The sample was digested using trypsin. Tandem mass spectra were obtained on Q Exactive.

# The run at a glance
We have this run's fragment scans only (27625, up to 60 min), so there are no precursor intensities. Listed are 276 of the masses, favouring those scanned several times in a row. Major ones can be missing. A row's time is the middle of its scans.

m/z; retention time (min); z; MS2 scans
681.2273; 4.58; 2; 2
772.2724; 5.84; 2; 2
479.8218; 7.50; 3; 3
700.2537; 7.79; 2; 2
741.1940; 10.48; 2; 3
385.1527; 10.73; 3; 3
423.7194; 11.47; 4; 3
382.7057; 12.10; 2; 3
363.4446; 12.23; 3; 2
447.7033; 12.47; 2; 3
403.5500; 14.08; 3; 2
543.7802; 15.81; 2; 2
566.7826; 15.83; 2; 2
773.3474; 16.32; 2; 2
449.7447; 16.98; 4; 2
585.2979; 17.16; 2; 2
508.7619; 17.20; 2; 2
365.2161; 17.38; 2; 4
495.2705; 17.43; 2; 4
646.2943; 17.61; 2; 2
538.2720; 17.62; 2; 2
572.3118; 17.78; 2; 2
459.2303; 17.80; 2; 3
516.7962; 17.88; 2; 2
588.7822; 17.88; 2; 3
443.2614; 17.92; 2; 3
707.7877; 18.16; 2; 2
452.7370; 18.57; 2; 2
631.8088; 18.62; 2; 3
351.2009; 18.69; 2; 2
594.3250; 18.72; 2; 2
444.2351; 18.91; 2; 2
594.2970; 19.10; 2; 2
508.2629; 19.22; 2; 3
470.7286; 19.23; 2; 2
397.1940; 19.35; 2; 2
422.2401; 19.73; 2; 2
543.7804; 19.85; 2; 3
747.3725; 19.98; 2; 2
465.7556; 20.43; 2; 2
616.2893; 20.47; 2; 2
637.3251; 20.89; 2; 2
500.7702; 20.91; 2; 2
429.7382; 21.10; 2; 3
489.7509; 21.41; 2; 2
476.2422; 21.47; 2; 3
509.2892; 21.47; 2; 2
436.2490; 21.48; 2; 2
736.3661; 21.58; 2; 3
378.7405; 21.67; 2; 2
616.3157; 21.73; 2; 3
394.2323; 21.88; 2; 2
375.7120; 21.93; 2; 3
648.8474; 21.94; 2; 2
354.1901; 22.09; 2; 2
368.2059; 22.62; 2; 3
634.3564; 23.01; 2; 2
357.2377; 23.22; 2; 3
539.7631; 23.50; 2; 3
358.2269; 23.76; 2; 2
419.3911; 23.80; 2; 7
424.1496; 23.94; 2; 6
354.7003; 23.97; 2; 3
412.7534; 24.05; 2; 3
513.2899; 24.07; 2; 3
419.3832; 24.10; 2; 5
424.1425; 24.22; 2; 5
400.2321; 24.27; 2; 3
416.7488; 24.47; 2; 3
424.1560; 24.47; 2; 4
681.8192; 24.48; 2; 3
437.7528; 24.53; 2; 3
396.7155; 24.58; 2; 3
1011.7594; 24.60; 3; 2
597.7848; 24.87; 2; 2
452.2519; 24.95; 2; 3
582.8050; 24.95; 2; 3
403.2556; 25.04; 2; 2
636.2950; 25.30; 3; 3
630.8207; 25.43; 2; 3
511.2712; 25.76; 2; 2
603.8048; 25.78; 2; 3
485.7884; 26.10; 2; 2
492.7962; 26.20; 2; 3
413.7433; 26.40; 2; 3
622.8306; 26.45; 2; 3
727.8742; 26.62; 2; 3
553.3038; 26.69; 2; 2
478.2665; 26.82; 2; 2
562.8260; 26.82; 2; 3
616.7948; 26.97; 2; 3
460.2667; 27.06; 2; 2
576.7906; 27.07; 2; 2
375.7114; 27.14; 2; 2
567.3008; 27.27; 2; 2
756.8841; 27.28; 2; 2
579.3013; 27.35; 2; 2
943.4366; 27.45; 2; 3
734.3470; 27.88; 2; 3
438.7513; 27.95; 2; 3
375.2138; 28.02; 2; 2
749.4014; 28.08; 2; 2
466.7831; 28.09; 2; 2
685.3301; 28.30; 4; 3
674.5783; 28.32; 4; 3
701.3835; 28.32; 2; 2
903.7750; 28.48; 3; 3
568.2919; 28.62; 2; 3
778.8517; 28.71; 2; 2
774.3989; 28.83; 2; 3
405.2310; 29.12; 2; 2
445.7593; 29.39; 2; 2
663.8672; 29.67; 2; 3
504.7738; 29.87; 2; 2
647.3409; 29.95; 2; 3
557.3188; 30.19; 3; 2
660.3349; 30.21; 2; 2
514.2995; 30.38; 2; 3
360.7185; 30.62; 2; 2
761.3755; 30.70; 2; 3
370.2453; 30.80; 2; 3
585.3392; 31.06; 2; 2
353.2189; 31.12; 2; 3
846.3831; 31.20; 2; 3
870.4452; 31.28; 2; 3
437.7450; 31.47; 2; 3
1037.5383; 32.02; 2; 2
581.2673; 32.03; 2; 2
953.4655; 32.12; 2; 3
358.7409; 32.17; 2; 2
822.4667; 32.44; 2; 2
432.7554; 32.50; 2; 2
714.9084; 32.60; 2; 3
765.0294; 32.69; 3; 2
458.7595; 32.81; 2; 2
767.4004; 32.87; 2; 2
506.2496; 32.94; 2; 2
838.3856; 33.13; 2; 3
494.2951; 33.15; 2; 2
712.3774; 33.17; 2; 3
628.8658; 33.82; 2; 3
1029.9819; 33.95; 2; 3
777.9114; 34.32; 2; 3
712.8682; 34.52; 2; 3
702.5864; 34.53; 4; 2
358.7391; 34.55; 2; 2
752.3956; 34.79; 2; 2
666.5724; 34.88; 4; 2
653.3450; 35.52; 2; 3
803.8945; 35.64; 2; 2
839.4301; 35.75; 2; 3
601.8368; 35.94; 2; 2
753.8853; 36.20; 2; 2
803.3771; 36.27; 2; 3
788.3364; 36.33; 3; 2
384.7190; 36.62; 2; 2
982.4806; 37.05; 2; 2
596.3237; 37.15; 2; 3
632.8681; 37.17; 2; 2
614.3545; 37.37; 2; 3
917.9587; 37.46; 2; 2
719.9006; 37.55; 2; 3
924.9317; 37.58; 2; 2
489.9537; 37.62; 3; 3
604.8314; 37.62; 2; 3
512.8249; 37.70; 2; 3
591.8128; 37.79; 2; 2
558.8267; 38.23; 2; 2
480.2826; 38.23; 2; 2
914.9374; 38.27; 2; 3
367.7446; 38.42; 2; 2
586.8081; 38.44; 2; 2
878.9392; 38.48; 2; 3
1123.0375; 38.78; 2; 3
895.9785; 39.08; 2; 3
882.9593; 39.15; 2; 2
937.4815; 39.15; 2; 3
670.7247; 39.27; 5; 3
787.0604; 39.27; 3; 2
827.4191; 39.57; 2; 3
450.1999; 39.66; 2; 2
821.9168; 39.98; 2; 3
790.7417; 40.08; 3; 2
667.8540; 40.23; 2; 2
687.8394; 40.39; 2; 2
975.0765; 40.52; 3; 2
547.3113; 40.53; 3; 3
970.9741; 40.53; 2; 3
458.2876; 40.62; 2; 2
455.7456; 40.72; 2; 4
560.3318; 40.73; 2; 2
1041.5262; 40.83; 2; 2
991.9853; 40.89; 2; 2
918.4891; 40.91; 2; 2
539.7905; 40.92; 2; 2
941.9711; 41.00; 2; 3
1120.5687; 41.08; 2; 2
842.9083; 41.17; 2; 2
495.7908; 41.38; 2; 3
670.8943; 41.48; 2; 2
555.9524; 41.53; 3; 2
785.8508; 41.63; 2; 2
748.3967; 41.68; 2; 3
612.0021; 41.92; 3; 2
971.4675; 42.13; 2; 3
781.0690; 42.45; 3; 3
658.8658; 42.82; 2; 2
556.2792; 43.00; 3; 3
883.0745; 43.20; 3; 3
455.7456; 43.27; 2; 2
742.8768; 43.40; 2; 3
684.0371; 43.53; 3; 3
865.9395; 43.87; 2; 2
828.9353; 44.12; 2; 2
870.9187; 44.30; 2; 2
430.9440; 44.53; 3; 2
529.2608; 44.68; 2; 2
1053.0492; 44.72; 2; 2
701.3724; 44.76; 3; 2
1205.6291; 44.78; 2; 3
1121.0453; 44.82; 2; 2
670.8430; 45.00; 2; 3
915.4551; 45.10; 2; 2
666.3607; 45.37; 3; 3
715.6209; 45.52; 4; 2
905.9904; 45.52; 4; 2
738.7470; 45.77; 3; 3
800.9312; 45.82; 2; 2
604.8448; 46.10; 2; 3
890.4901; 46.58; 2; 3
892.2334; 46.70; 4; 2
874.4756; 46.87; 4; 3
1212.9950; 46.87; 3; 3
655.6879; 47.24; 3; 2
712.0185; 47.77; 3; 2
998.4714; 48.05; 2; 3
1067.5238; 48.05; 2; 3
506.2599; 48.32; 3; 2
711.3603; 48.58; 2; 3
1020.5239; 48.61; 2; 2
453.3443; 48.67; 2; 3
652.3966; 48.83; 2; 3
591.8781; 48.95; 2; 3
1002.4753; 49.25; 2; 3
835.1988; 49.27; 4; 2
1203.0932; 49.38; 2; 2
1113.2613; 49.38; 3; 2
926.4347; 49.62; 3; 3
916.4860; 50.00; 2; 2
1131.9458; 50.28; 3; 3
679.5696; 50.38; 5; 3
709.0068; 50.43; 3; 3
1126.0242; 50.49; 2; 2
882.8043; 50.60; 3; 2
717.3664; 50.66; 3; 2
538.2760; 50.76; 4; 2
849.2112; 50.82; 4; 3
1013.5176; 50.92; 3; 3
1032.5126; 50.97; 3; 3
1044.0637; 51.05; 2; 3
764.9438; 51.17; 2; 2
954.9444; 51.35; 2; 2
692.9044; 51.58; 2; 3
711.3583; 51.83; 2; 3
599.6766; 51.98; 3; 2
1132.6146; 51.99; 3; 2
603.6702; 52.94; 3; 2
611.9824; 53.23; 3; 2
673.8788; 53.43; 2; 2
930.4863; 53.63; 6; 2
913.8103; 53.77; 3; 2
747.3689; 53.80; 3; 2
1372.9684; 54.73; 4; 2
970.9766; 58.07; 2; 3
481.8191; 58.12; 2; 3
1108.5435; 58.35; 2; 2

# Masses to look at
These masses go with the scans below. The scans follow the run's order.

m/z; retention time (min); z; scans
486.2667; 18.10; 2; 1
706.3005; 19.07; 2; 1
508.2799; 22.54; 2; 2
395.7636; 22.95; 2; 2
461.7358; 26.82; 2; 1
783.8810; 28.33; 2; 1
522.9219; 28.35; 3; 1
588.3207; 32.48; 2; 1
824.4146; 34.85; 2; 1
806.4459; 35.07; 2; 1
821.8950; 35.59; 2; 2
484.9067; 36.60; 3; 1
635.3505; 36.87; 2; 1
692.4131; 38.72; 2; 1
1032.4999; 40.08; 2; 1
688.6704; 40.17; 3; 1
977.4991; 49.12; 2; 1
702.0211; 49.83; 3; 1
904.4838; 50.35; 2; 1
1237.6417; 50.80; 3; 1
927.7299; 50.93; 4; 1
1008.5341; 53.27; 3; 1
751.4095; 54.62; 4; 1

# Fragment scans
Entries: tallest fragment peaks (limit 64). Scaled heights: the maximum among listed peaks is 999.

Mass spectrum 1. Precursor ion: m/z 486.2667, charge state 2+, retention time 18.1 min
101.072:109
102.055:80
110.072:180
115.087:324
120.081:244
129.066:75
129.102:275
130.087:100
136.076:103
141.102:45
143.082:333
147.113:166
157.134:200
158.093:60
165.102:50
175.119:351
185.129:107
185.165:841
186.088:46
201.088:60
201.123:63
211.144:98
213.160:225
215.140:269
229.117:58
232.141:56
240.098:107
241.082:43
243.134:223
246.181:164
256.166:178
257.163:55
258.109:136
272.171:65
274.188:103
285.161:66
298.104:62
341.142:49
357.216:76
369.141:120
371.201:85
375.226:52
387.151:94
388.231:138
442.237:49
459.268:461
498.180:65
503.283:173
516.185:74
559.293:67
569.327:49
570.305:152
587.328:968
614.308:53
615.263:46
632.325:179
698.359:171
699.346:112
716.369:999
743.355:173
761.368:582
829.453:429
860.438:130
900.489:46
Fragment ions: 175.119 (y1 +R) | 274.188 (y2 +V) | 388.231 (y3 +N) | 459.268 (y4 +A) | 587.328 (y5 +Q) | 716.369 (y6 +E) | 829.453 (y7 +L) | 900.489 (y8 +A) | 143.082 (b2 +AA) | 256.166 (b3 +L) | 158.093 (y1-NH3) | 257.163 (y2-NH3) | 371.201 (y3-NH3) | 442.237 (y4-NH3) | 570.305 (y5-NH3) | 699.346 (y6-NH3) | 115.087 (a2) | 157.134 (int(AL-CO)) | 185.129 (int(AL)) | 186.088 (int(AN)) | 215.140 (int(LE-CO)) | 240.098 (int(EQ-H2O)) | 243.134 (int(LE)) | 258.109 (int(EQ)) | 101.072 (immonium Q) | 102.055 (immonium E)
Leading candidate: AALEQANVR 99%

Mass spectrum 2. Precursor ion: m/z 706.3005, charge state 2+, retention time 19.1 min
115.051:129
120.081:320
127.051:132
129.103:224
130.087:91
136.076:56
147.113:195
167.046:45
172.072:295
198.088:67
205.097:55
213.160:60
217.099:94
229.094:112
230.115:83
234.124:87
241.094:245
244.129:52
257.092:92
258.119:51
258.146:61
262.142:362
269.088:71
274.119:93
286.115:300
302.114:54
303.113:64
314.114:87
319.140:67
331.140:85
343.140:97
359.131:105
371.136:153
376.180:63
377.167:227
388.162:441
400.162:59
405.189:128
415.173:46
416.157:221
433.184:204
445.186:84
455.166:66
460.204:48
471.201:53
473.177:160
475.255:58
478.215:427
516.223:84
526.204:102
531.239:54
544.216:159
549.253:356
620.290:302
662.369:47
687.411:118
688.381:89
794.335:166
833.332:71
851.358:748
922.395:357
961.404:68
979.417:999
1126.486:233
Fragment ions: 147.113 (y1 +K) | 262.142 (y2 +D) | 377.167 (y3 +D) | 478.215 (y4 +T) | 549.253 (y5 +A) | 620.290 (y6 +A) | 794.335 (y7 +C[+71.0371]) | 851.358 (y8 +G) | 922.395 (y9 +A) | 979.417 (y10 +G) | 1126.486 (y11 +F) | 115.051 (b2 +GG) | 172.072 (b3 +G) | 286.115 (b4 +N) | 433.184 (b5 +F) | 129.103 (y1-H2O) | 130.087 (y1-NH3) | 244.129 (y2-H2O) | 460.204 (y4-H2O) | 531.239 (y5-H2O) | 961.404 (y10-H2O) | 269.088 (b4-NH3) | 415.173 (b5-H2O) | 416.157 (b5-NH3) | 473.177 (b6-NH3) | 544.216 (b7-NH3) | 258.119 (a4) | 405.189 (a5) | 205.097 (int(FG)) | 229.094 (int(GGN)) | 303.113 (int(AGC[+71.0371])) | 319.140 (int(GNF)) | 120.081 (immonium F)
Leading candidate: GGGNFGAGC[+71.0371]AATDDK 99%

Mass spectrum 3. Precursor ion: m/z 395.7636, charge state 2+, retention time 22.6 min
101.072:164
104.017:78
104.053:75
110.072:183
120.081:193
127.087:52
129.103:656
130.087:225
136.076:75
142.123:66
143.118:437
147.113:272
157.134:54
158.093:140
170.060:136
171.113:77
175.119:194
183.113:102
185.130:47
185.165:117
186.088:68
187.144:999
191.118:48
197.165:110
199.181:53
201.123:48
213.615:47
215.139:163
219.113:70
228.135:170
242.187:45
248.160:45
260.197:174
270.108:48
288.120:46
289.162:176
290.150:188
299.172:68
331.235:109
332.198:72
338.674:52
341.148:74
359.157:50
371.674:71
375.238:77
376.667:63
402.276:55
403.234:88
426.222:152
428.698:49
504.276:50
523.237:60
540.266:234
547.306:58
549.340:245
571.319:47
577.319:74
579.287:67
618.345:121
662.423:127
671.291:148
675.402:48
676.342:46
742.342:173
Fragment ions: 147.113 (y1 +K) | 260.197 (y2 +L) | 331.235 (y3 +A) | 402.276 (y4 +A) | 549.340 (y5 +F) | 662.423 (y6 +I) | 242.187 (b2 +KI) | 129.103 (y1-H2O) | 130.087 (y1-NH3) | 120.081 (immonium F)
Leading candidate: KIFAALK 98%

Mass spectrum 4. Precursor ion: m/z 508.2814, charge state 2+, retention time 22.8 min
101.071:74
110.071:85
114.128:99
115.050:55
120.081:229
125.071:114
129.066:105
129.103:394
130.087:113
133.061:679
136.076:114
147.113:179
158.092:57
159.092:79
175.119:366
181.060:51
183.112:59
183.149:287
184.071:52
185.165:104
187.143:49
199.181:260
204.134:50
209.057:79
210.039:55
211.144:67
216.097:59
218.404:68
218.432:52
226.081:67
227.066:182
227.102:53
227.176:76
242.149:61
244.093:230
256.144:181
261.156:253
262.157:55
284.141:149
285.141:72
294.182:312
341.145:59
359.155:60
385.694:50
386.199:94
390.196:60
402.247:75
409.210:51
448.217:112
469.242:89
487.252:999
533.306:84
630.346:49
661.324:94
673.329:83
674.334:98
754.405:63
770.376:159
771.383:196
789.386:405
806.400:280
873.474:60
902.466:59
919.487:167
Fragment ions: 175.119 (y1 +R) | 448.217 (y4 +SAD) | 661.324 (y6 +NV) | 789.386 (y8 +GA) | 902.466 (y9 +L) | 227.176 (b2 +LL) | 158.092 (y1-NH3) | 771.383 (y8-H2O) | 199.181 (a2)
Leading candidate: LLGANVSADR 85%

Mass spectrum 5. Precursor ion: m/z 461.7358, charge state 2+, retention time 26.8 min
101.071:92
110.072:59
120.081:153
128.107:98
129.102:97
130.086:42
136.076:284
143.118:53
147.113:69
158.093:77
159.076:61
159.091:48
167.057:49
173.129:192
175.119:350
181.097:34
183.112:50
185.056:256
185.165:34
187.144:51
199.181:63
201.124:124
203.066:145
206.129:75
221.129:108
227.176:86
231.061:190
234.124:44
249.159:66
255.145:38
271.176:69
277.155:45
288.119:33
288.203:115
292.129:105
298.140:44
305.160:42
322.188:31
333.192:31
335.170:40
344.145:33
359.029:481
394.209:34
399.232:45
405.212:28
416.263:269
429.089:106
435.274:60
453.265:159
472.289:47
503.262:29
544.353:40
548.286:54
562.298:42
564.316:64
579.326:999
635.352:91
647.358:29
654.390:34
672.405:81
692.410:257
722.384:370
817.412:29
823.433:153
Fragment ions: 175.119 (y1 +R) | 288.203 (y2 +I) | 416.263 (y3 +Q) | 579.326 (y4 +Y) | 692.410 (y5 +I) | 231.061 (b2 +DD) | 344.145 (b3 +I) | 158.093 (y1-NH3) | 271.176 (y2-NH3) | 399.232 (y3-NH3) | 562.298 (y4-NH3) | 203.066 (a2) | 249.159 (int(IY-CO)) | 277.155 (int(IY)) | 292.129 (int(YQ)) | 405.212 (int(IYQ)) | 101.071 (immonium Q) | 136.076 (immonium Y)
Leading candidate: DDIYQIR 99%

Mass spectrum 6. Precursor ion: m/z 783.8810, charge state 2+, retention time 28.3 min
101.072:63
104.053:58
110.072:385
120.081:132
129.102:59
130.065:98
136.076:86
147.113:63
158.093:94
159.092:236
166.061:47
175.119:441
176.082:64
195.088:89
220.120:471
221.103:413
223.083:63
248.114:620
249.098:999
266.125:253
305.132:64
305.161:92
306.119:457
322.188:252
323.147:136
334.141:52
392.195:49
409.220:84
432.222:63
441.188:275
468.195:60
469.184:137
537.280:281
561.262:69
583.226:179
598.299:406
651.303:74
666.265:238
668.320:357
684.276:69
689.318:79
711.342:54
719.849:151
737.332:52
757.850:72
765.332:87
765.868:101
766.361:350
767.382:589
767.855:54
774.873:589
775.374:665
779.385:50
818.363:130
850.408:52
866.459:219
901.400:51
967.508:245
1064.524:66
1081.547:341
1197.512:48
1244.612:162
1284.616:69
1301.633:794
Fragment ions: 175.119 (y1 +R) | 322.188 (y2 +F) | 409.220 (y3 +S) | 537.280 (y5 +GA) | 668.320 (y6 +M) | 767.382 (y7 +V) | 866.459 (y8 +V) | 967.508 (y9 +T) | 1081.547 (y10 +N) | 1244.612 (y11 +Y) | 1301.633 (y12 +G) | 719.849 (y13++ +H) | 266.125 (b2 +QH) | 323.147 (b3 +G) | 158.093 (y1-NH3) | 305.161 (y2-NH3) | 392.195 (y3-NH3) | 1064.524 (y10-NH3) | 1284.616 (y12-NH3) | 711.342 (y13-NH3++) | 248.114 (b2-H2O) | 249.098 (b2-NH3) | 305.132 (b3-H2O) | 306.119 (b3-NH3) | 468.195 (b4-H2O) | 469.184 (b4-NH3) | 583.226 (b5-NH3) | 684.276 (b6-NH3) | 101.072 (a1) | 774.873 (p-H2O++) | 195.088 (int(HG)) | 104.053 (immonium M) | 110.072 (immonium H) | 120.081 (immonium F) | 136.076 (immonium Y) | 775.374 (p-H2O++ isotope)
Leading candidate: QHGYNTVVMGASFR 99%

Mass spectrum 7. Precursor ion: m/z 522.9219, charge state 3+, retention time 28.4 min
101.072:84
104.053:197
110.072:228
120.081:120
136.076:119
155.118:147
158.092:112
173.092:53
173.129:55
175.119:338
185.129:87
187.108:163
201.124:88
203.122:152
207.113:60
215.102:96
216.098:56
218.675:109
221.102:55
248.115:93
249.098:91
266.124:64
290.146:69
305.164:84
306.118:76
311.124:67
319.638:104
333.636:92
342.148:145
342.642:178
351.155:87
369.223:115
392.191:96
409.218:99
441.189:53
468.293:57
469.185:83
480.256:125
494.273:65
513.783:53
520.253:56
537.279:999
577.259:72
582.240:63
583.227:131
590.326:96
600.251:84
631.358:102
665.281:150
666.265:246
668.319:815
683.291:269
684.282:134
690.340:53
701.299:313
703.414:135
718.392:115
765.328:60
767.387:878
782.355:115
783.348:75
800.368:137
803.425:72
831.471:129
The same neutral mass as scan 6, in a different charge state and at about the same time. Recurring here: scan 6's b2, y1, y3, y5, y6 and y7.
Fragment ions: 175.119 (y1 +R) | 409.218 (y3 +SF) | 480.256 (y4 +A) | 537.279 (y5 +G) | 668.319 (y6 +M) | 767.387 (y7 +V) | 266.124 (b2 +QH) | 600.251 (b5 +GYN) | 701.299 (b6 +T) | 351.155 (b6++) | 800.368 (b7 +V) | 158.092 (y1-NH3) | 305.164 (y2-NH3) | 392.191 (y3-NH3) | 520.253 (y5-NH3) | 248.115 (b2-H2O) | 249.098 (b2-NH3) | 306.118 (b3-NH3) | 469.185 (b4-NH3) | 582.240 (b5-H2O) | 583.227 (b5-NH3) | 683.291 (b6-H2O) | 342.148 (b6-H2O++) | 342.642 (b6-NH3++) | 782.355 (b7-H2O) | 783.348 (b7-NH3) | 101.072 (a1) | 173.129 (int(TV-CO)) | 201.124 (int(TV)) | 216.098 (int(NT)) | 104.053 (immonium M) | 110.072 (immonium H) | 120.081 (immonium F) | 136.076 (immonium Y)
Leading candidate: QHGYNTVVMGASFR 99%

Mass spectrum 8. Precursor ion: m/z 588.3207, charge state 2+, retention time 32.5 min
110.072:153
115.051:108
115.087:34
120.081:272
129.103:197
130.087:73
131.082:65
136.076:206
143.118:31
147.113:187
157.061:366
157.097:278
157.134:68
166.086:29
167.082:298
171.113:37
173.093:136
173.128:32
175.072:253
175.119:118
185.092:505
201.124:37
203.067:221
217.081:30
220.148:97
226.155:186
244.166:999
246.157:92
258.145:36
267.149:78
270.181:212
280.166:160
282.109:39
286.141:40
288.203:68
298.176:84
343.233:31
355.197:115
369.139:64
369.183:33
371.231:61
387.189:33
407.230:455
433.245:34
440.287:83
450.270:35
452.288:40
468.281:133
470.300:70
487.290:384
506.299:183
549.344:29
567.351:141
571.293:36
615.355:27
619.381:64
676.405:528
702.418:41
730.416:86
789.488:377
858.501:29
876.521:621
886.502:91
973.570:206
Fragment ions: 147.113 (y1 +K) | 244.166 (y2 +P) | 407.230 (y3 +Y) | 506.299 (y4 +V) | 619.381 (y5 +I) | 676.405 (y6 +G) | 789.488 (y7 +L) | 876.521 (y8 +S) | 973.570 (y9 +P) | 487.290 (y9++) | 203.067 (b2 +SD) | 129.103 (y1-H2O) | 130.087 (y1-NH3) | 226.155 (y2-H2O) | 282.109 (b3-H2O) | 369.139 (b4-H2O) | 175.072 (a2) | 143.118 (int(LG-CO)) | 157.097 (int(PS-CO)) | 167.082 (int(PS-H2O)) | 171.113 (int(LG)) | 173.128 (int(SL-CO)) | 185.092 (int(PS)) | 201.124 (int(SL)) | 258.145 (int(SLG)) | 270.181 (int(GIV)) | 280.166 (int(PSL-H2O)) | 298.176 (int(PSL)) | 355.197 (int(PSLG)) | 371.231 (int(SLGI)) | 433.245 (int(GIVY)) | 468.281 (int(PSLGI)) | 567.351 (int(PSLGIV)) | 136.076 (immonium Y)
Leading candidate: SDPSLGIVYPK 99%

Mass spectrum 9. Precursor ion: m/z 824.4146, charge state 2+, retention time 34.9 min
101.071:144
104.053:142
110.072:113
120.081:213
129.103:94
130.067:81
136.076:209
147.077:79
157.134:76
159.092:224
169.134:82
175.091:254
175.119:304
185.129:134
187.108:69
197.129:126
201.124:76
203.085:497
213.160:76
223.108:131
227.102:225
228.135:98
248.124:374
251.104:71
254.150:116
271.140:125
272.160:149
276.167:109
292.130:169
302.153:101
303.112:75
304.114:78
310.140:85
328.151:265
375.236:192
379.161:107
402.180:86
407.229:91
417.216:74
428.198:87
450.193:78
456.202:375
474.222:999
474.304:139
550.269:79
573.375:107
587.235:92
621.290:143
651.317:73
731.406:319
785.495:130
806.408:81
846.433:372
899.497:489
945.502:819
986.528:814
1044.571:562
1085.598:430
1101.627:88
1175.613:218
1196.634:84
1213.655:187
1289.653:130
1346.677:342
Fragment ions: 175.119 (y1 +R) | 276.167 (y2 +T) | 375.236 (y3 +V) | 474.304 (y4 +V) | 731.406 (y6 +QE) | 846.433 (y7 +D) | 945.502 (y8 +V) | 1044.571 (y9 +V) | 1175.613 (y10 +M) | 1289.653 (y11 +N) | 1346.677 (y12 +G) | 203.085 (b2 +MA) | 302.153 (b3 +V) | 587.235 (b6-NH3) | 175.091 (a2) | 228.135 (int(AVG)) | 271.140 (int(VGN)) | 303.112 (int(GNM)) | 402.180 (int(VGNM)) | 101.071 (immonium Q) | 104.053 (immonium M)
Leading candidate: MAVGNMVVDQEVVTR 99%

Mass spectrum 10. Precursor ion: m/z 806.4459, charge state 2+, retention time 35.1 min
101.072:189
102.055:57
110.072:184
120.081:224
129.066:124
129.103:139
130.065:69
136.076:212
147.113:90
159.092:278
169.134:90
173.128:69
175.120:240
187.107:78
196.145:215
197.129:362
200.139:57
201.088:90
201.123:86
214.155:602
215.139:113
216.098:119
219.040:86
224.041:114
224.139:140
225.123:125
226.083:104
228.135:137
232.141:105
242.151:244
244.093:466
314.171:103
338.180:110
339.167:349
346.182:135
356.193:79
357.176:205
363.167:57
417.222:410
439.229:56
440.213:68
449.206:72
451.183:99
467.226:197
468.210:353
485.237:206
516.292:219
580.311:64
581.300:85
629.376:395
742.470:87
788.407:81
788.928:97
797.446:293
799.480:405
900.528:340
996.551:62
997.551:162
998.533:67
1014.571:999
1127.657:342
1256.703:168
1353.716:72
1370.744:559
Fragment ions: 175.120 (y1 +R) | 232.141 (y2 +G) | 346.182 (y3 +N) | 417.222 (y4 +A) | 516.292 (y5 +V) | 629.376 (y6 +L) | 799.480 (y8 +GI) | 900.528 (y9 +T) | 1014.571 (y10 +N) | 1127.657 (y11 +I) | 1256.703 (y12 +E) | 1370.744 (y13 +N) | 242.151 (b2 +QI) | 356.193 (b3 +N) | 485.237 (b4 +E) | 997.551 (y10-NH3) | 1353.716 (y13-NH3) | 224.139 (b2-H2O) | 225.123 (b2-NH3) | 338.180 (b3-H2O) | 339.167 (b3-NH3) | 467.226 (b4-H2O) | 468.210 (b4-NH3) | 580.311 (b5-H2O) | 581.300 (b5-NH3) | 101.072 (a1) | 214.155 (a2) | 797.446 (p-H2O++) | 200.139 (int(IN-CO)) | 216.098 (int(NT)) | 226.083 (int(NE-H2O)) | 228.135 (int(IN)) | 244.093 (int(NE)) | 357.176 (int(INE)) | 102.055 (immonium E)
Leading candidate: QINEINTGILVANGR 99%

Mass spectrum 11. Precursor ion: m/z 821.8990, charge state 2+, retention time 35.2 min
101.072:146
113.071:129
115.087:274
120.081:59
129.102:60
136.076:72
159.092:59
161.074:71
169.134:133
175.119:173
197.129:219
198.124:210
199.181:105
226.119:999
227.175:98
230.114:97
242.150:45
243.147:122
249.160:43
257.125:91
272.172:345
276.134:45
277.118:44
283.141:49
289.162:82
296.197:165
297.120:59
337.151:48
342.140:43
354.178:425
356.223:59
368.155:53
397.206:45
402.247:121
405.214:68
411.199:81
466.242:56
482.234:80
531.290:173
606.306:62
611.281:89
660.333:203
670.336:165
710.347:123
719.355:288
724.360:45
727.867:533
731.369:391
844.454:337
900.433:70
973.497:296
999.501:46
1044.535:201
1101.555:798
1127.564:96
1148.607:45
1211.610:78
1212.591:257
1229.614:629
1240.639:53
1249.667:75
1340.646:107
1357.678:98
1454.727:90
Fragment ions: 175.119 (y1 +R) | 289.162 (y2 +N) | 402.247 (y3 +L) | 531.290 (y4 +E) | 660.333 (y5 +E) | 731.369 (y6 +A) | 844.454 (y7 +L) | 973.497 (y8 +E) | 1044.535 (y9 +A) | 1101.555 (y10 +G) | 1229.614 (y11 +Q) | 1357.678 (y12 +Q) | 1454.727 (y13 +P) | 727.867 (y13++) | 1211.610 (y11-H2O) | 1212.591 (y11-NH3) | 606.306 (y11-H2O++) | 1340.646 (y12-NH3) | 670.336 (y12-H2O++) | 719.355 (y13-NH3++) | 161.074 (a2) | 198.124 (int(PQ-CO)) | 226.119 (int(PQ)) | 257.125 (int(QQ)) | 354.178 (int(PQQ)) | 411.199 (int(PQQG)) | 482.234 (int(PQQGA)) | 611.281 (int(PQQGAE)) | 101.072 (immonium Q)
Leading candidate: GMPQQGAELAEELNR 99%

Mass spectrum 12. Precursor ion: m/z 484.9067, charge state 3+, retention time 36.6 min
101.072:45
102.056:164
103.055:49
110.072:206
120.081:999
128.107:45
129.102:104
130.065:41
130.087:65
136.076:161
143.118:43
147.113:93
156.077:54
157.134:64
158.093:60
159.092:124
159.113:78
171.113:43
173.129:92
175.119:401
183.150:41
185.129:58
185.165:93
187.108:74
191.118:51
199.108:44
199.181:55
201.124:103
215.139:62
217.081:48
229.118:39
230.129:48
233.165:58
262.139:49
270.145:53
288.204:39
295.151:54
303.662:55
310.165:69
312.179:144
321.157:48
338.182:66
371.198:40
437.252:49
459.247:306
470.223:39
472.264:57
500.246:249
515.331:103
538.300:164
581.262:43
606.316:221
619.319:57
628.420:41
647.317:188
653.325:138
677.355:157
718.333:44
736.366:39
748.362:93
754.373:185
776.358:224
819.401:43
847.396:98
Fragment ions: 175.119 (y1 +R) | 312.179 (y2 +H) | 459.247 (y3 +F) | 230.129 (y3++) | 606.316 (y4 +F) | 303.662 (y4++) | 677.355 (y5 +A) | 500.246 (b4) | 647.317 (b5 +F) | 776.358 (b6 +E) | 847.396 (b7 +A) | 158.093 (y1-NH3) | 295.151 (y2-NH3) | 120.081 (b2-NH3++) | 619.319 (a5) | 748.362 (a6) | 819.401 (a7) | 102.056 (immonium E) | 110.072 (immonium H)
Leading candidate: VRDEFEAFFHR 99%

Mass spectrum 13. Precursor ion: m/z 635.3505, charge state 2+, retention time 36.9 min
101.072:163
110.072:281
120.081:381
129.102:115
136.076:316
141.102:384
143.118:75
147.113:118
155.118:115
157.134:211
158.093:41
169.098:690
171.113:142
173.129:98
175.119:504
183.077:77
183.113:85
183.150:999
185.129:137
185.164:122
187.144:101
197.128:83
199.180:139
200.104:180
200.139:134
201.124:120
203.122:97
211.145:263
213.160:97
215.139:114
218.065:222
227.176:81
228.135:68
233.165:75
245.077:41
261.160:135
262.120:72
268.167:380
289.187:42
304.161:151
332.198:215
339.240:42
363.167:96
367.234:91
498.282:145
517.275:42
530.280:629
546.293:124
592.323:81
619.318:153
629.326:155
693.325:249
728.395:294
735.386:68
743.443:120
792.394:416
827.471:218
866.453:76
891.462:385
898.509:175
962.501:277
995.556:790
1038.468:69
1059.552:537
Fragment ions: 175.119 (y1 +R) | 304.161 (y2 +E) | 546.293 (y4 +LE) | 693.325 (y5 +M[+15.9949]) | 792.394 (y6 +V) | 891.462 (y7 +V) | 962.501 (y8 +A) | 1059.552 (y9 +P) | 530.280 (y9++) | 211.145 (b2 +PL) | 158.093 (y1-NH3) | 629.326 (y5-CH4SO) | 728.395 (y6-CH4SO) | 995.556 (y9-CH4SO) | 498.282 (y9-CH4SO++) | 183.150 (a2) | 268.167 (int(PAV)) | 367.234 (int(PAVV))
Leading candidate: PLPAVVM[+15.9949]LEER 99%

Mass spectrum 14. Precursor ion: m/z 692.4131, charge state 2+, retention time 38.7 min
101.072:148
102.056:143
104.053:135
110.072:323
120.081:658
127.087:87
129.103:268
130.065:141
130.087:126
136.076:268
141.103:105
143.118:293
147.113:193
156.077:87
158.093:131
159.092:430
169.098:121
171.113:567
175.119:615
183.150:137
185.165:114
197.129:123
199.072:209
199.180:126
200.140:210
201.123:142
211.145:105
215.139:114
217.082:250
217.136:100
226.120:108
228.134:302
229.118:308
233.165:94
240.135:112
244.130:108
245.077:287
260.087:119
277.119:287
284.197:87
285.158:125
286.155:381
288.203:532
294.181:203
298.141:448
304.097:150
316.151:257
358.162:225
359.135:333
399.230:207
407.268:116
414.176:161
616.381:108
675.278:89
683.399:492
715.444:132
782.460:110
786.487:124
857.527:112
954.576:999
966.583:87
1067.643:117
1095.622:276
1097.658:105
Fragment ions: 175.119 (y1 +R) | 288.203 (y2 +L) | 1097.658 (y10) | 286.155 (b2 +RE) | 782.460 (b7) | 966.583 (b9 +LA) | 1095.622 (b10 +E) | 158.093 (y1-NH3) | 399.230 (y3-H2O) | 683.399 (p-NH3++) | 284.197 (int(GII)) | 102.056 (immonium E)
Leading candidate: REGIIVNLAELR picked at isotope +1 55%

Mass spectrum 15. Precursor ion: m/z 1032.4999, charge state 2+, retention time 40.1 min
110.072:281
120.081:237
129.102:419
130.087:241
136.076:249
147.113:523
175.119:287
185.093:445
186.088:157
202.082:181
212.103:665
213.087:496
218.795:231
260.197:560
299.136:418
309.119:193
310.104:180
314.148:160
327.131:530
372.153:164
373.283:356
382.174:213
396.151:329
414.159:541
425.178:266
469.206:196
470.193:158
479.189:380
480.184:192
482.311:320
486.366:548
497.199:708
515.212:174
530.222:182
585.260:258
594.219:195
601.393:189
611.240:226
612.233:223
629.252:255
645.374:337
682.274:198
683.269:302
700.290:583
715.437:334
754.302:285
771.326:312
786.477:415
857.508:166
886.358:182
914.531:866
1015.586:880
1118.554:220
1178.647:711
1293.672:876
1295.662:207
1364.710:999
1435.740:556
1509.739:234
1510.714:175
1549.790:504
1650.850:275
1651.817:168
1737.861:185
Fragment ions: 147.113 (y1 +K) | 260.197 (y2 +L) | 373.283 (y3 +L) | 486.366 (y4 +L) | 601.393 (y5 +D) | 715.437 (y6 +N) | 786.477 (y7 +A) | 857.508 (y8 +A) | 914.531 (y9 +G) | 1015.586 (y10 +T) | 1178.647 (y11 +Y) | 1293.672 (y12 +D) | 1364.710 (y13 +A) | 1435.740 (y14 +A) | 1549.790 (y15 +N) | 1650.850 (y16 +T) | 1737.861 (y17 +S) | 213.087 (b2 +DP) | 327.131 (b3 +N) | 414.159 (b4 +S) | 515.212 (b5 +T) | 629.252 (b6 +N) | 700.290 (b7 +A) | 771.326 (b8 +A) | 886.358 (b9 +D) | 129.102 (y1-H2O) | 130.087 (y1-NH3) | 309.119 (b3-H2O) | 310.104 (b3-NH3) | 396.151 (b4-H2O) | 497.199 (b5-H2O) | 611.240 (b6-H2O) | 612.233 (b6-NH3) | 682.274 (b7-H2O) | 683.269 (b7-NH3) | 754.302 (b8-NH3) | 185.093 (a2) | 299.136 (a3) | 186.088 (int(NA)) | 202.082 (int(NS)) | 212.103 (int(PN)) | 314.148 (int(GAAN)) | 372.153 (int(NAAD)) | 585.260 (int(PNSTNA)) | 136.076 (immonium Y)
Leading candidate: DPNSTNAADYTGAANDLLLK 99%

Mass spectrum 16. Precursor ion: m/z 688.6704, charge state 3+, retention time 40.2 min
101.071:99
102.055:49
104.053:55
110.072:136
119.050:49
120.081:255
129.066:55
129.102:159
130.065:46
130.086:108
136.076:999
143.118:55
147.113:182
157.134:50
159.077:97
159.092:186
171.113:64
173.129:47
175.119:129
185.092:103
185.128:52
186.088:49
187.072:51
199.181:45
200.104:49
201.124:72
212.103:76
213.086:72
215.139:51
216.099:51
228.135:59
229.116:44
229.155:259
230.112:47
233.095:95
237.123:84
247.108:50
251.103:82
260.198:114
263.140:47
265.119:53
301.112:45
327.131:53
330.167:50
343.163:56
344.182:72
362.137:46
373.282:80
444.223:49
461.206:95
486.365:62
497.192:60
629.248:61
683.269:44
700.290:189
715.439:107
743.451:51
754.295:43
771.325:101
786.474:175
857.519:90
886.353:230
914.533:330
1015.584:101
The same neutral mass as scan 15, in a different charge state and at about the same time. Shared peaks include that scan's y2, y3, y4, y6, y7, y8, y9 and y10.
Fragment ions: 147.113 (y1 +K) | 260.198 (y2 +L) | 373.282 (y3 +L) | 486.365 (y4 +L) | 715.439 (y6 +ND) | 786.474 (y7 +A) | 857.519 (y8 +A) | 914.533 (y9 +G) | 1015.584 (y10 +T) | 213.086 (b2 +DP) | 327.131 (b3 +N) | 629.248 (b6 +STN) | 700.290 (b7 +A) | 771.325 (b8 +A) | 886.353 (b9 +D) | 129.102 (y1-H2O) | 130.086 (y1-NH3) | 683.269 (b7-NH3) | 754.295 (b8-NH3) | 185.092 (a2) | 101.071 (int(GA-CO)) | 129.066 (int(GA)) | 159.077 (int(TG)) | 186.088 (int(NA)) | 187.072 (int(AD)) | 200.104 (int(GAA)) | 212.103 (int(PN)) | 216.099 (int(TN)) | 230.112 (int(TGA)) | 237.123 (int(YT-CO)) | 247.108 (int(YT-H2O)) | 265.119 (int(YT)) | 301.112 (int(AND)) | 343.163 (int(NDL)) | 136.076 (immonium Y)
Leading candidate: DPNSTNAADYTGAANDLLLK 99%

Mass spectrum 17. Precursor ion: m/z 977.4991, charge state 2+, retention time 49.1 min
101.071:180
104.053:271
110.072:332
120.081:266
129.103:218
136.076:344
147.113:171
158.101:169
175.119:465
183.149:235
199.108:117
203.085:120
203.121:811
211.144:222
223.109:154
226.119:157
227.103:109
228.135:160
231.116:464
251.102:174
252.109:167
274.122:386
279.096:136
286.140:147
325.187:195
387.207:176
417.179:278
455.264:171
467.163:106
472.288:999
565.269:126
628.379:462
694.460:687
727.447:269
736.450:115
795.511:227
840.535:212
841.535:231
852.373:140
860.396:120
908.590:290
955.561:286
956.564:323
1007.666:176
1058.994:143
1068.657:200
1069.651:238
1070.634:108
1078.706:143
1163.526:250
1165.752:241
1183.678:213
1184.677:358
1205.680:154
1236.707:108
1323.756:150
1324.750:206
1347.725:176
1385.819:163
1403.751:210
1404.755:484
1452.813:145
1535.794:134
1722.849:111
Fragment ions: 175.119 (y1 +R) | 472.288 (y4 +PTV) | 628.379 (y6 +GV) | 727.447 (y7 +V) | 840.535 (y8 +I) | 955.561 (y9 +D) | 1068.657 (y10 +I) | 1183.678 (y11 +D) | 1403.751 (y13 +GY) | 231.116 (b2 +MV) | 417.179 (b4 +AD) | 455.264 (y4-NH3) | 203.121 (a2) | 286.140 (int(VAD)) | 467.163 (int(DMGY)) | 104.053 (immonium M) | 136.076 (immonium Y) | 841.535 (y8 isotope) | 956.564 (y9 isotope) | 1184.677 (y11 isotope) | 1404.755 (y13 isotope)
Leading candidate: MVADMGYDIDIVGVPTVR picked at isotope +3 99%

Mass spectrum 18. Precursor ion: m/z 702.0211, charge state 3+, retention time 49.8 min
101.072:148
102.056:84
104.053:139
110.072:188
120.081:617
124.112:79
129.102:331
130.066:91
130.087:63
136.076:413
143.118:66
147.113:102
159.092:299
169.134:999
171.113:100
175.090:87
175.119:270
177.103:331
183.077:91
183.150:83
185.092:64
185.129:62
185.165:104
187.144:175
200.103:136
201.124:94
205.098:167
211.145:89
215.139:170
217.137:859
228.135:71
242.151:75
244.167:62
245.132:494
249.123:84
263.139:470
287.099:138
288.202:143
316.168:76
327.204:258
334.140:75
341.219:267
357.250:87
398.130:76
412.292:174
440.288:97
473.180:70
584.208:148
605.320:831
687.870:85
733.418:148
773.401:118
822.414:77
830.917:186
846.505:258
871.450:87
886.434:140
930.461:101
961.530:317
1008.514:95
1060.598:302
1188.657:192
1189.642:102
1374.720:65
Fragment ions: 175.119 (y1 +R) | 605.320 (y4 +PWF) | 733.418 (y5 +K) | 846.505 (y6 +L) | 961.530 (y7 +D) | 1060.598 (y8 +V) | 1188.657 (y9 +Q) | 1374.720 (y10 +W) | 687.870 (y10++) | 773.401 (y12++ +GN) | 830.917 (y13++ +N[+0.9840]) | 930.461 (y15++ +AQ) | 245.132 (b2 +LM) | 316.168 (b3 +A) | 822.414 (y13-NH3++) | 886.434 (y14-NH3++) | 217.137 (a2) | 200.103 (int(AQ)) | 228.135 (int(QV)) | 287.099 (int(N[+0.9840]GN)) | 473.180 (int(N[+0.9840]GNW)) | 101.072 (immonium Q) | 104.053 (immonium M) | 120.081 (immonium F) | 159.092 (immonium W)
Leading candidate: LMAQN[+0.9840]GNWQVDLKPWFR 90%

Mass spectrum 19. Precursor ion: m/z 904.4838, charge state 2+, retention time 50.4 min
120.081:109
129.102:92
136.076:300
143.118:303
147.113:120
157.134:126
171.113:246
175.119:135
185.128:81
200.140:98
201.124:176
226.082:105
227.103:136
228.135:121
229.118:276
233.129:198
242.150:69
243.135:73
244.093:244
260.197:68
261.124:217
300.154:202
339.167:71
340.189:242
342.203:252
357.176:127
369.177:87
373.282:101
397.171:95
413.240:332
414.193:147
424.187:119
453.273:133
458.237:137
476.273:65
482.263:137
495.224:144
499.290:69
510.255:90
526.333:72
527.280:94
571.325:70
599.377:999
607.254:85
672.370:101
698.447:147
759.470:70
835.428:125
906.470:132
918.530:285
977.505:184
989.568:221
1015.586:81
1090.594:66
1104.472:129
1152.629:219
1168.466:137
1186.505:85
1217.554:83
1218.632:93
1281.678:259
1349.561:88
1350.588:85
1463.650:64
Fragment ions: 147.113 (y1 +K) | 260.197 (y2 +L) | 373.282 (y3 +L) | 599.377 (y5 +PE) | 698.447 (y6 +V) | 918.530 (y8 +GY) | 989.568 (y9 +A) | 1152.629 (y10 +Y) | 1281.678 (y11 +E) | 171.113 (b2 +GI) | 300.154 (b3 +E) | 527.280 (b5 +NI) | 129.102 (y1-H2O) | 397.171 (b4-NH3) | 510.255 (b5-NH3) | 143.118 (a2) | 499.290 (a5) | 339.167 (int(IEN-H2O)) | 340.189 (int(PEL)) | 357.176 (int(IEN)) | 453.273 (int(PELL)) | 136.076 (immonium Y)
Leading candidate: GIENIEYAGYVPELLK 99%
Further peaks fit a co-eluting peptide: DIIAILGM[+15.9949]DELSEEDK [z=2] - 229.118 (b2) | 342.203 (b3) | 413.240 (b4) | 607.254 (y5) | 1168.466 (y10)

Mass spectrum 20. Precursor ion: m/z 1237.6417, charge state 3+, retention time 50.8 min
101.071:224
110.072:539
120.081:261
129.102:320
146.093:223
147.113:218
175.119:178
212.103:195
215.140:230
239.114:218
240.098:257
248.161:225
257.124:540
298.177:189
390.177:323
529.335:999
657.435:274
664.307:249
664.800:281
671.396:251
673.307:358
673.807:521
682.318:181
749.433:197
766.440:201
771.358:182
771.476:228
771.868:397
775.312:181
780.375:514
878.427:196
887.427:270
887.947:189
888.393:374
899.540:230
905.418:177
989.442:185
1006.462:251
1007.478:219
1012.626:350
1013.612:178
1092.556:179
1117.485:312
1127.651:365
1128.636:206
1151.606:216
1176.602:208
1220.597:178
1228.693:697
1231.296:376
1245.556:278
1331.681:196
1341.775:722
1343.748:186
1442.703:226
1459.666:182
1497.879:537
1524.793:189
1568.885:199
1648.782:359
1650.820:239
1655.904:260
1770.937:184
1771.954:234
Fragment ions: 147.113 (y1 +K) | 248.161 (y2 +T) | 529.335 (y5 +PAL) | 657.435 (y6 +K) | 771.476 (y7 +N) | 899.540 (y8 +Q) | 1012.626 (y9 +I) | 1127.651 (y10 +D) | 1228.693 (y11 +T) | 1341.775 (y12 +L) | 671.396 (y12++) | 1497.879 (y14 +GV) | 749.433 (y14++) | 1568.885 (y15 +A) | 1655.904 (y16 +S) | 1770.937 (y17 +N[+0.9840]) | 1151.606 (y32+++) | 257.124 (b2 +QQ) | 905.418 (b8) | 1006.462 (b9 +T) | 682.318 (b12++ +QQT) | 129.102 (y1-H2O) | 239.114 (b2-H2O) | 240.098 (b2-NH3) | 775.312 (b7-NH3) | 888.393 (b8-NH3) | 989.442 (b9-NH3) | 1117.485 (b10-NH3) | 1245.556 (b11-NH3) | 673.307 (b12-H2O++) | 673.807 (b12-NH3++) | 1459.666 (b13-NH3) | 780.375 (b14-H2O++) | 887.427 (b16-H2O++) | 887.947 (b16-NH3++) | 101.071 (a1) | 1231.296 (p-NH3+++) | 215.140 (int(IT)) | 110.072 (immonium H) | 120.081 (immonium F) | 1771.954 (y17 isotope)
Leading candidate: QQPGHEDITQQTLTLTFN[+0.9840]SAGVLTDIQNKPALTK picked at isotope +2 70% or QQPGHEDITQQTLTLTFNSAGVLTDIQNKPALTK picked at isotope +3 10%
A deamidated peptide is hard to tell from a heavier isotope of the unmodified one.

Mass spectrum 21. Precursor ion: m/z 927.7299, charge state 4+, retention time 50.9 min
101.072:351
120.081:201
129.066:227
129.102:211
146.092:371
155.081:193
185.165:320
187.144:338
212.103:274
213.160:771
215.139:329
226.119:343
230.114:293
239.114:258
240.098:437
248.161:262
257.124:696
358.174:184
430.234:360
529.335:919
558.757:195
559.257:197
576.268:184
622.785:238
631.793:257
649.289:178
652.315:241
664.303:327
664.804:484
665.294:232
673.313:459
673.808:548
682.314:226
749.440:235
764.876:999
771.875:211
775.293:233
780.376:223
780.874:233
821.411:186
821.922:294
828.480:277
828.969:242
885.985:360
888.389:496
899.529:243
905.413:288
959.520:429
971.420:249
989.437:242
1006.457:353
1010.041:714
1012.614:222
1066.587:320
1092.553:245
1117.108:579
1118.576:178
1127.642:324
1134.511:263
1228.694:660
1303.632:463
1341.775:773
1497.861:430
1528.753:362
Fragment ions: 248.161 (y2 +TK) | 529.335 (y5 +PAL) | 899.529 (y8 +QNK) | 1012.614 (y9 +I) | 1127.642 (y10 +D) | 1228.694 (y11 +T) | 1341.775 (y12 +L) | 1497.861 (y14 +GV) | 749.440 (y14++) | 828.480 (y16++ +SA) | 257.124 (b2 +QQ) | 905.413 (b8) | 1006.457 (b9 +T) | 1134.511 (b10 +Q) | 631.793 (b11++ +Q) | 682.314 (b12++ +T) | 129.102 (y1-H2O) | 239.114 (b2-H2O) | 240.098 (b2-NH3) | 775.293 (b7-NH3) | 888.389 (b8-NH3) | 989.437 (b9-NH3) | 558.757 (b10-H2O++) | 559.257 (b10-NH3++) | 622.785 (b11-H2O++) | 673.313 (b12-H2O++) | 673.808 (b12-NH3++) | 780.376 (b14-H2O++) | 780.874 (b14-NH3++) | 101.072 (a1) | 129.066 (int(AG)) | 155.081 (int(PG)) | 185.165 (int(VL-CO)) | 187.144 (int(IT-CO)) | 212.103 (int(TQ-H2O)) | 213.160 (int(VL)) | 215.139 (int(IT)) | 226.119 (int(QP)) | 230.114 (int(TQ)) | 358.174 (int(TQQ)) | 120.081 (immonium F)
Leading candidate: QQPGHEDITQQTLTLTFNSAGVLTDIQNKPALTK 90%

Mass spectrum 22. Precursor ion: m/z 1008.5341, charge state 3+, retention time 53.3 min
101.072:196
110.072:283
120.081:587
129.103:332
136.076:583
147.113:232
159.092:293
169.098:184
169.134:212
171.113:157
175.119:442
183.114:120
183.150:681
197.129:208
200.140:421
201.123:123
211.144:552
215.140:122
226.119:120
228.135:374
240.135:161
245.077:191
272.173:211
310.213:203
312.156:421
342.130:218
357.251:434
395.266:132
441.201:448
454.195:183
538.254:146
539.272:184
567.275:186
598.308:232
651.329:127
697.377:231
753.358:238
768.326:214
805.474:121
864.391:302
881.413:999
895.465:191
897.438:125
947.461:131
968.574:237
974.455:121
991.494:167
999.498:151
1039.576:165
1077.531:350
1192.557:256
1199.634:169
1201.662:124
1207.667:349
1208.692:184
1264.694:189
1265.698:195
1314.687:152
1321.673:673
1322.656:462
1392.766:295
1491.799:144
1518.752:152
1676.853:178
Fragment ions: 147.113 (y1 +K) | 357.251 (y3 +PI) | 805.474 (y7) | 1039.576 (y9 +AY) | 1207.667 (y11 +PA) | 1264.694 (y12 +G) | 1392.766 (y14 +AG) | 1491.799 (y15 +V) | 1199.634 (y23++) | 211.144 (b2 +IP) | 753.358 (b7) | 881.413 (b8 +Q) | 1077.531 (b10 +PV) | 1192.557 (b11 +D) | 129.103 (y1-H2O) | 864.391 (b8-NH3) | 183.150 (a2) | 226.119 (int(GPA)) | 228.135 (int(VAG)) | 240.135 (int(PAA)) | 310.213 (int(PIV)) | 312.156 (int(PVD)) | 342.130 (int(DEP)) | 441.201 (int(PVDE)) | 538.254 (int(PVDEP)) | 101.072 (immonium Q) | 120.081 (immonium F) | 136.076 (immonium Y) | 1265.698 (y12 isotope)
Leading candidate: IPDNQGQQPVDEPIVAGGPAAYFSTLPIK picked at isotope +1 90%

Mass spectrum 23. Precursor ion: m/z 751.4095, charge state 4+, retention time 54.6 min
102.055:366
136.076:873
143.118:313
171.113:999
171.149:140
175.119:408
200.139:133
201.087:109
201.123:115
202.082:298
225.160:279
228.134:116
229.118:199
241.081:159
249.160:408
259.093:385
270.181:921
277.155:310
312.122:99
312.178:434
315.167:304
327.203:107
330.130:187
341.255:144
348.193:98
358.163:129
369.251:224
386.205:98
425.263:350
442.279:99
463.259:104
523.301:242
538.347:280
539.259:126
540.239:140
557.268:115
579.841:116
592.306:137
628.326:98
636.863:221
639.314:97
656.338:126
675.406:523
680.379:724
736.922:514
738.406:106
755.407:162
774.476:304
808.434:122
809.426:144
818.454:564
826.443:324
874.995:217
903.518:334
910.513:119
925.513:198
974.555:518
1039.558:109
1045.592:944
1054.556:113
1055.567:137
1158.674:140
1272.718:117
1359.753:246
Fragment ions: 175.119 (y1 +R) | 312.178 (y2 +H) | 425.263 (y3 +I) | 538.347 (y4 +L) | 675.406 (y5 +H) | 774.476 (y6 +V) | 903.518 (y7 +E) | 974.555 (y8 +A) | 1045.592 (y9 +A) | 523.301 (y9++) | 1158.674 (y10 +I) | 579.841 (y10++) | 1272.718 (y11 +N) | 636.863 (y11++) | 1359.753 (y12 +S) | 680.379 (y12++) | 736.922 (y13++ +L) | 818.454 (y14++ +Y) | 874.995 (y15++ +L) | 910.513 (y16++ +A) | 1039.558 (y18++ +EE) | 171.113 (b2 +VA) | 270.181 (b3 +V) | 369.251 (b4 +V) | 755.407 (b9) | 826.443 (b10 +A) | 925.513 (b11 +V) | 1054.556 (b12 +E) | 808.434 (b10-H2O) | 143.118 (a2) | 341.255 (a4) | 200.139 (int(NI-CO)) | 201.087 (int(EA)) | 201.123 (int(LS)) | 202.082 (int(SN)) | 228.134 (int(NI)) | 229.118 (int(VE)) | 241.081 (int(EE-H2O)) | 249.160 (int(LY-CO)) | 259.093 (int(EE)) | 277.155 (int(LY)) | 312.122 (int(EEA-H2O)) | 315.167 (int(LSN)) | 327.203 (int(AVVG)) | 330.130 (int(EEA)) | 348.193 (int(ALY)) | 358.163 (int(VEE)) | 386.205 (int(NTAV)) | 102.055 (immonium E) | 136.076 (immonium Y) | 1055.567 (b12 isotope)
Leading candidate: VAVVGGGNTAVEEALYLSNIAAEVHLIHR 99%

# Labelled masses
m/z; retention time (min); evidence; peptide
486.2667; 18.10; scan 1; AALEQANVR
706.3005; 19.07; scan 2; GGGNFGAGC[+71.0371]AATDDK
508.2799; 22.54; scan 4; LLGANVSADR
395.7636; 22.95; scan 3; KIFAALK
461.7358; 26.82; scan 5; DDIYQIR
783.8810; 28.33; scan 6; QHGYNTVVMGASFR
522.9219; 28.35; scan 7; QHGYNTVVMGASFR
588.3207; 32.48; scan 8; SDPSLGIVYPK
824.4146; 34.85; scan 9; MAVGNMVVDQEVVTR
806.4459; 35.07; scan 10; QINEINTGILVANGR
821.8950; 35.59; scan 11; GMPQQGAELAEELNR
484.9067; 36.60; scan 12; VRDEFEAFFHR
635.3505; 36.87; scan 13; PLPAVVM[+15.9949]LEER
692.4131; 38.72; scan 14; REGIIVNLAELR picked at isotope +1 (uncertain)
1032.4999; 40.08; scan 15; DPNSTNAADYTGAANDLLLK
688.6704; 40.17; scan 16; DPNSTNAADYTGAANDLLLK
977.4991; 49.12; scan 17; MVADMGYDIDIVGVPTVR picked at isotope +3
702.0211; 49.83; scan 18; LMAQN[+0.9840]GNWQVDLKPWFR
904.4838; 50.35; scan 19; GIENIEYAGYVPELLK
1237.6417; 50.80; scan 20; QQPGHEDITQQTLTLTFN[+0.9840]SAGVLTDIQNKPALTK picked at isotope +2 (uncertain)
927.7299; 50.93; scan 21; QQPGHEDITQQTLTLTFNSAGVLTDIQNKPALTK
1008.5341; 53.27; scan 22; IPDNQGQQPVDEPIVAGGPAAYFSTLPIK picked at isotope +1
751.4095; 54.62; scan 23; VAVVGGGNTAVEEALYLSNIAAEVHLIHR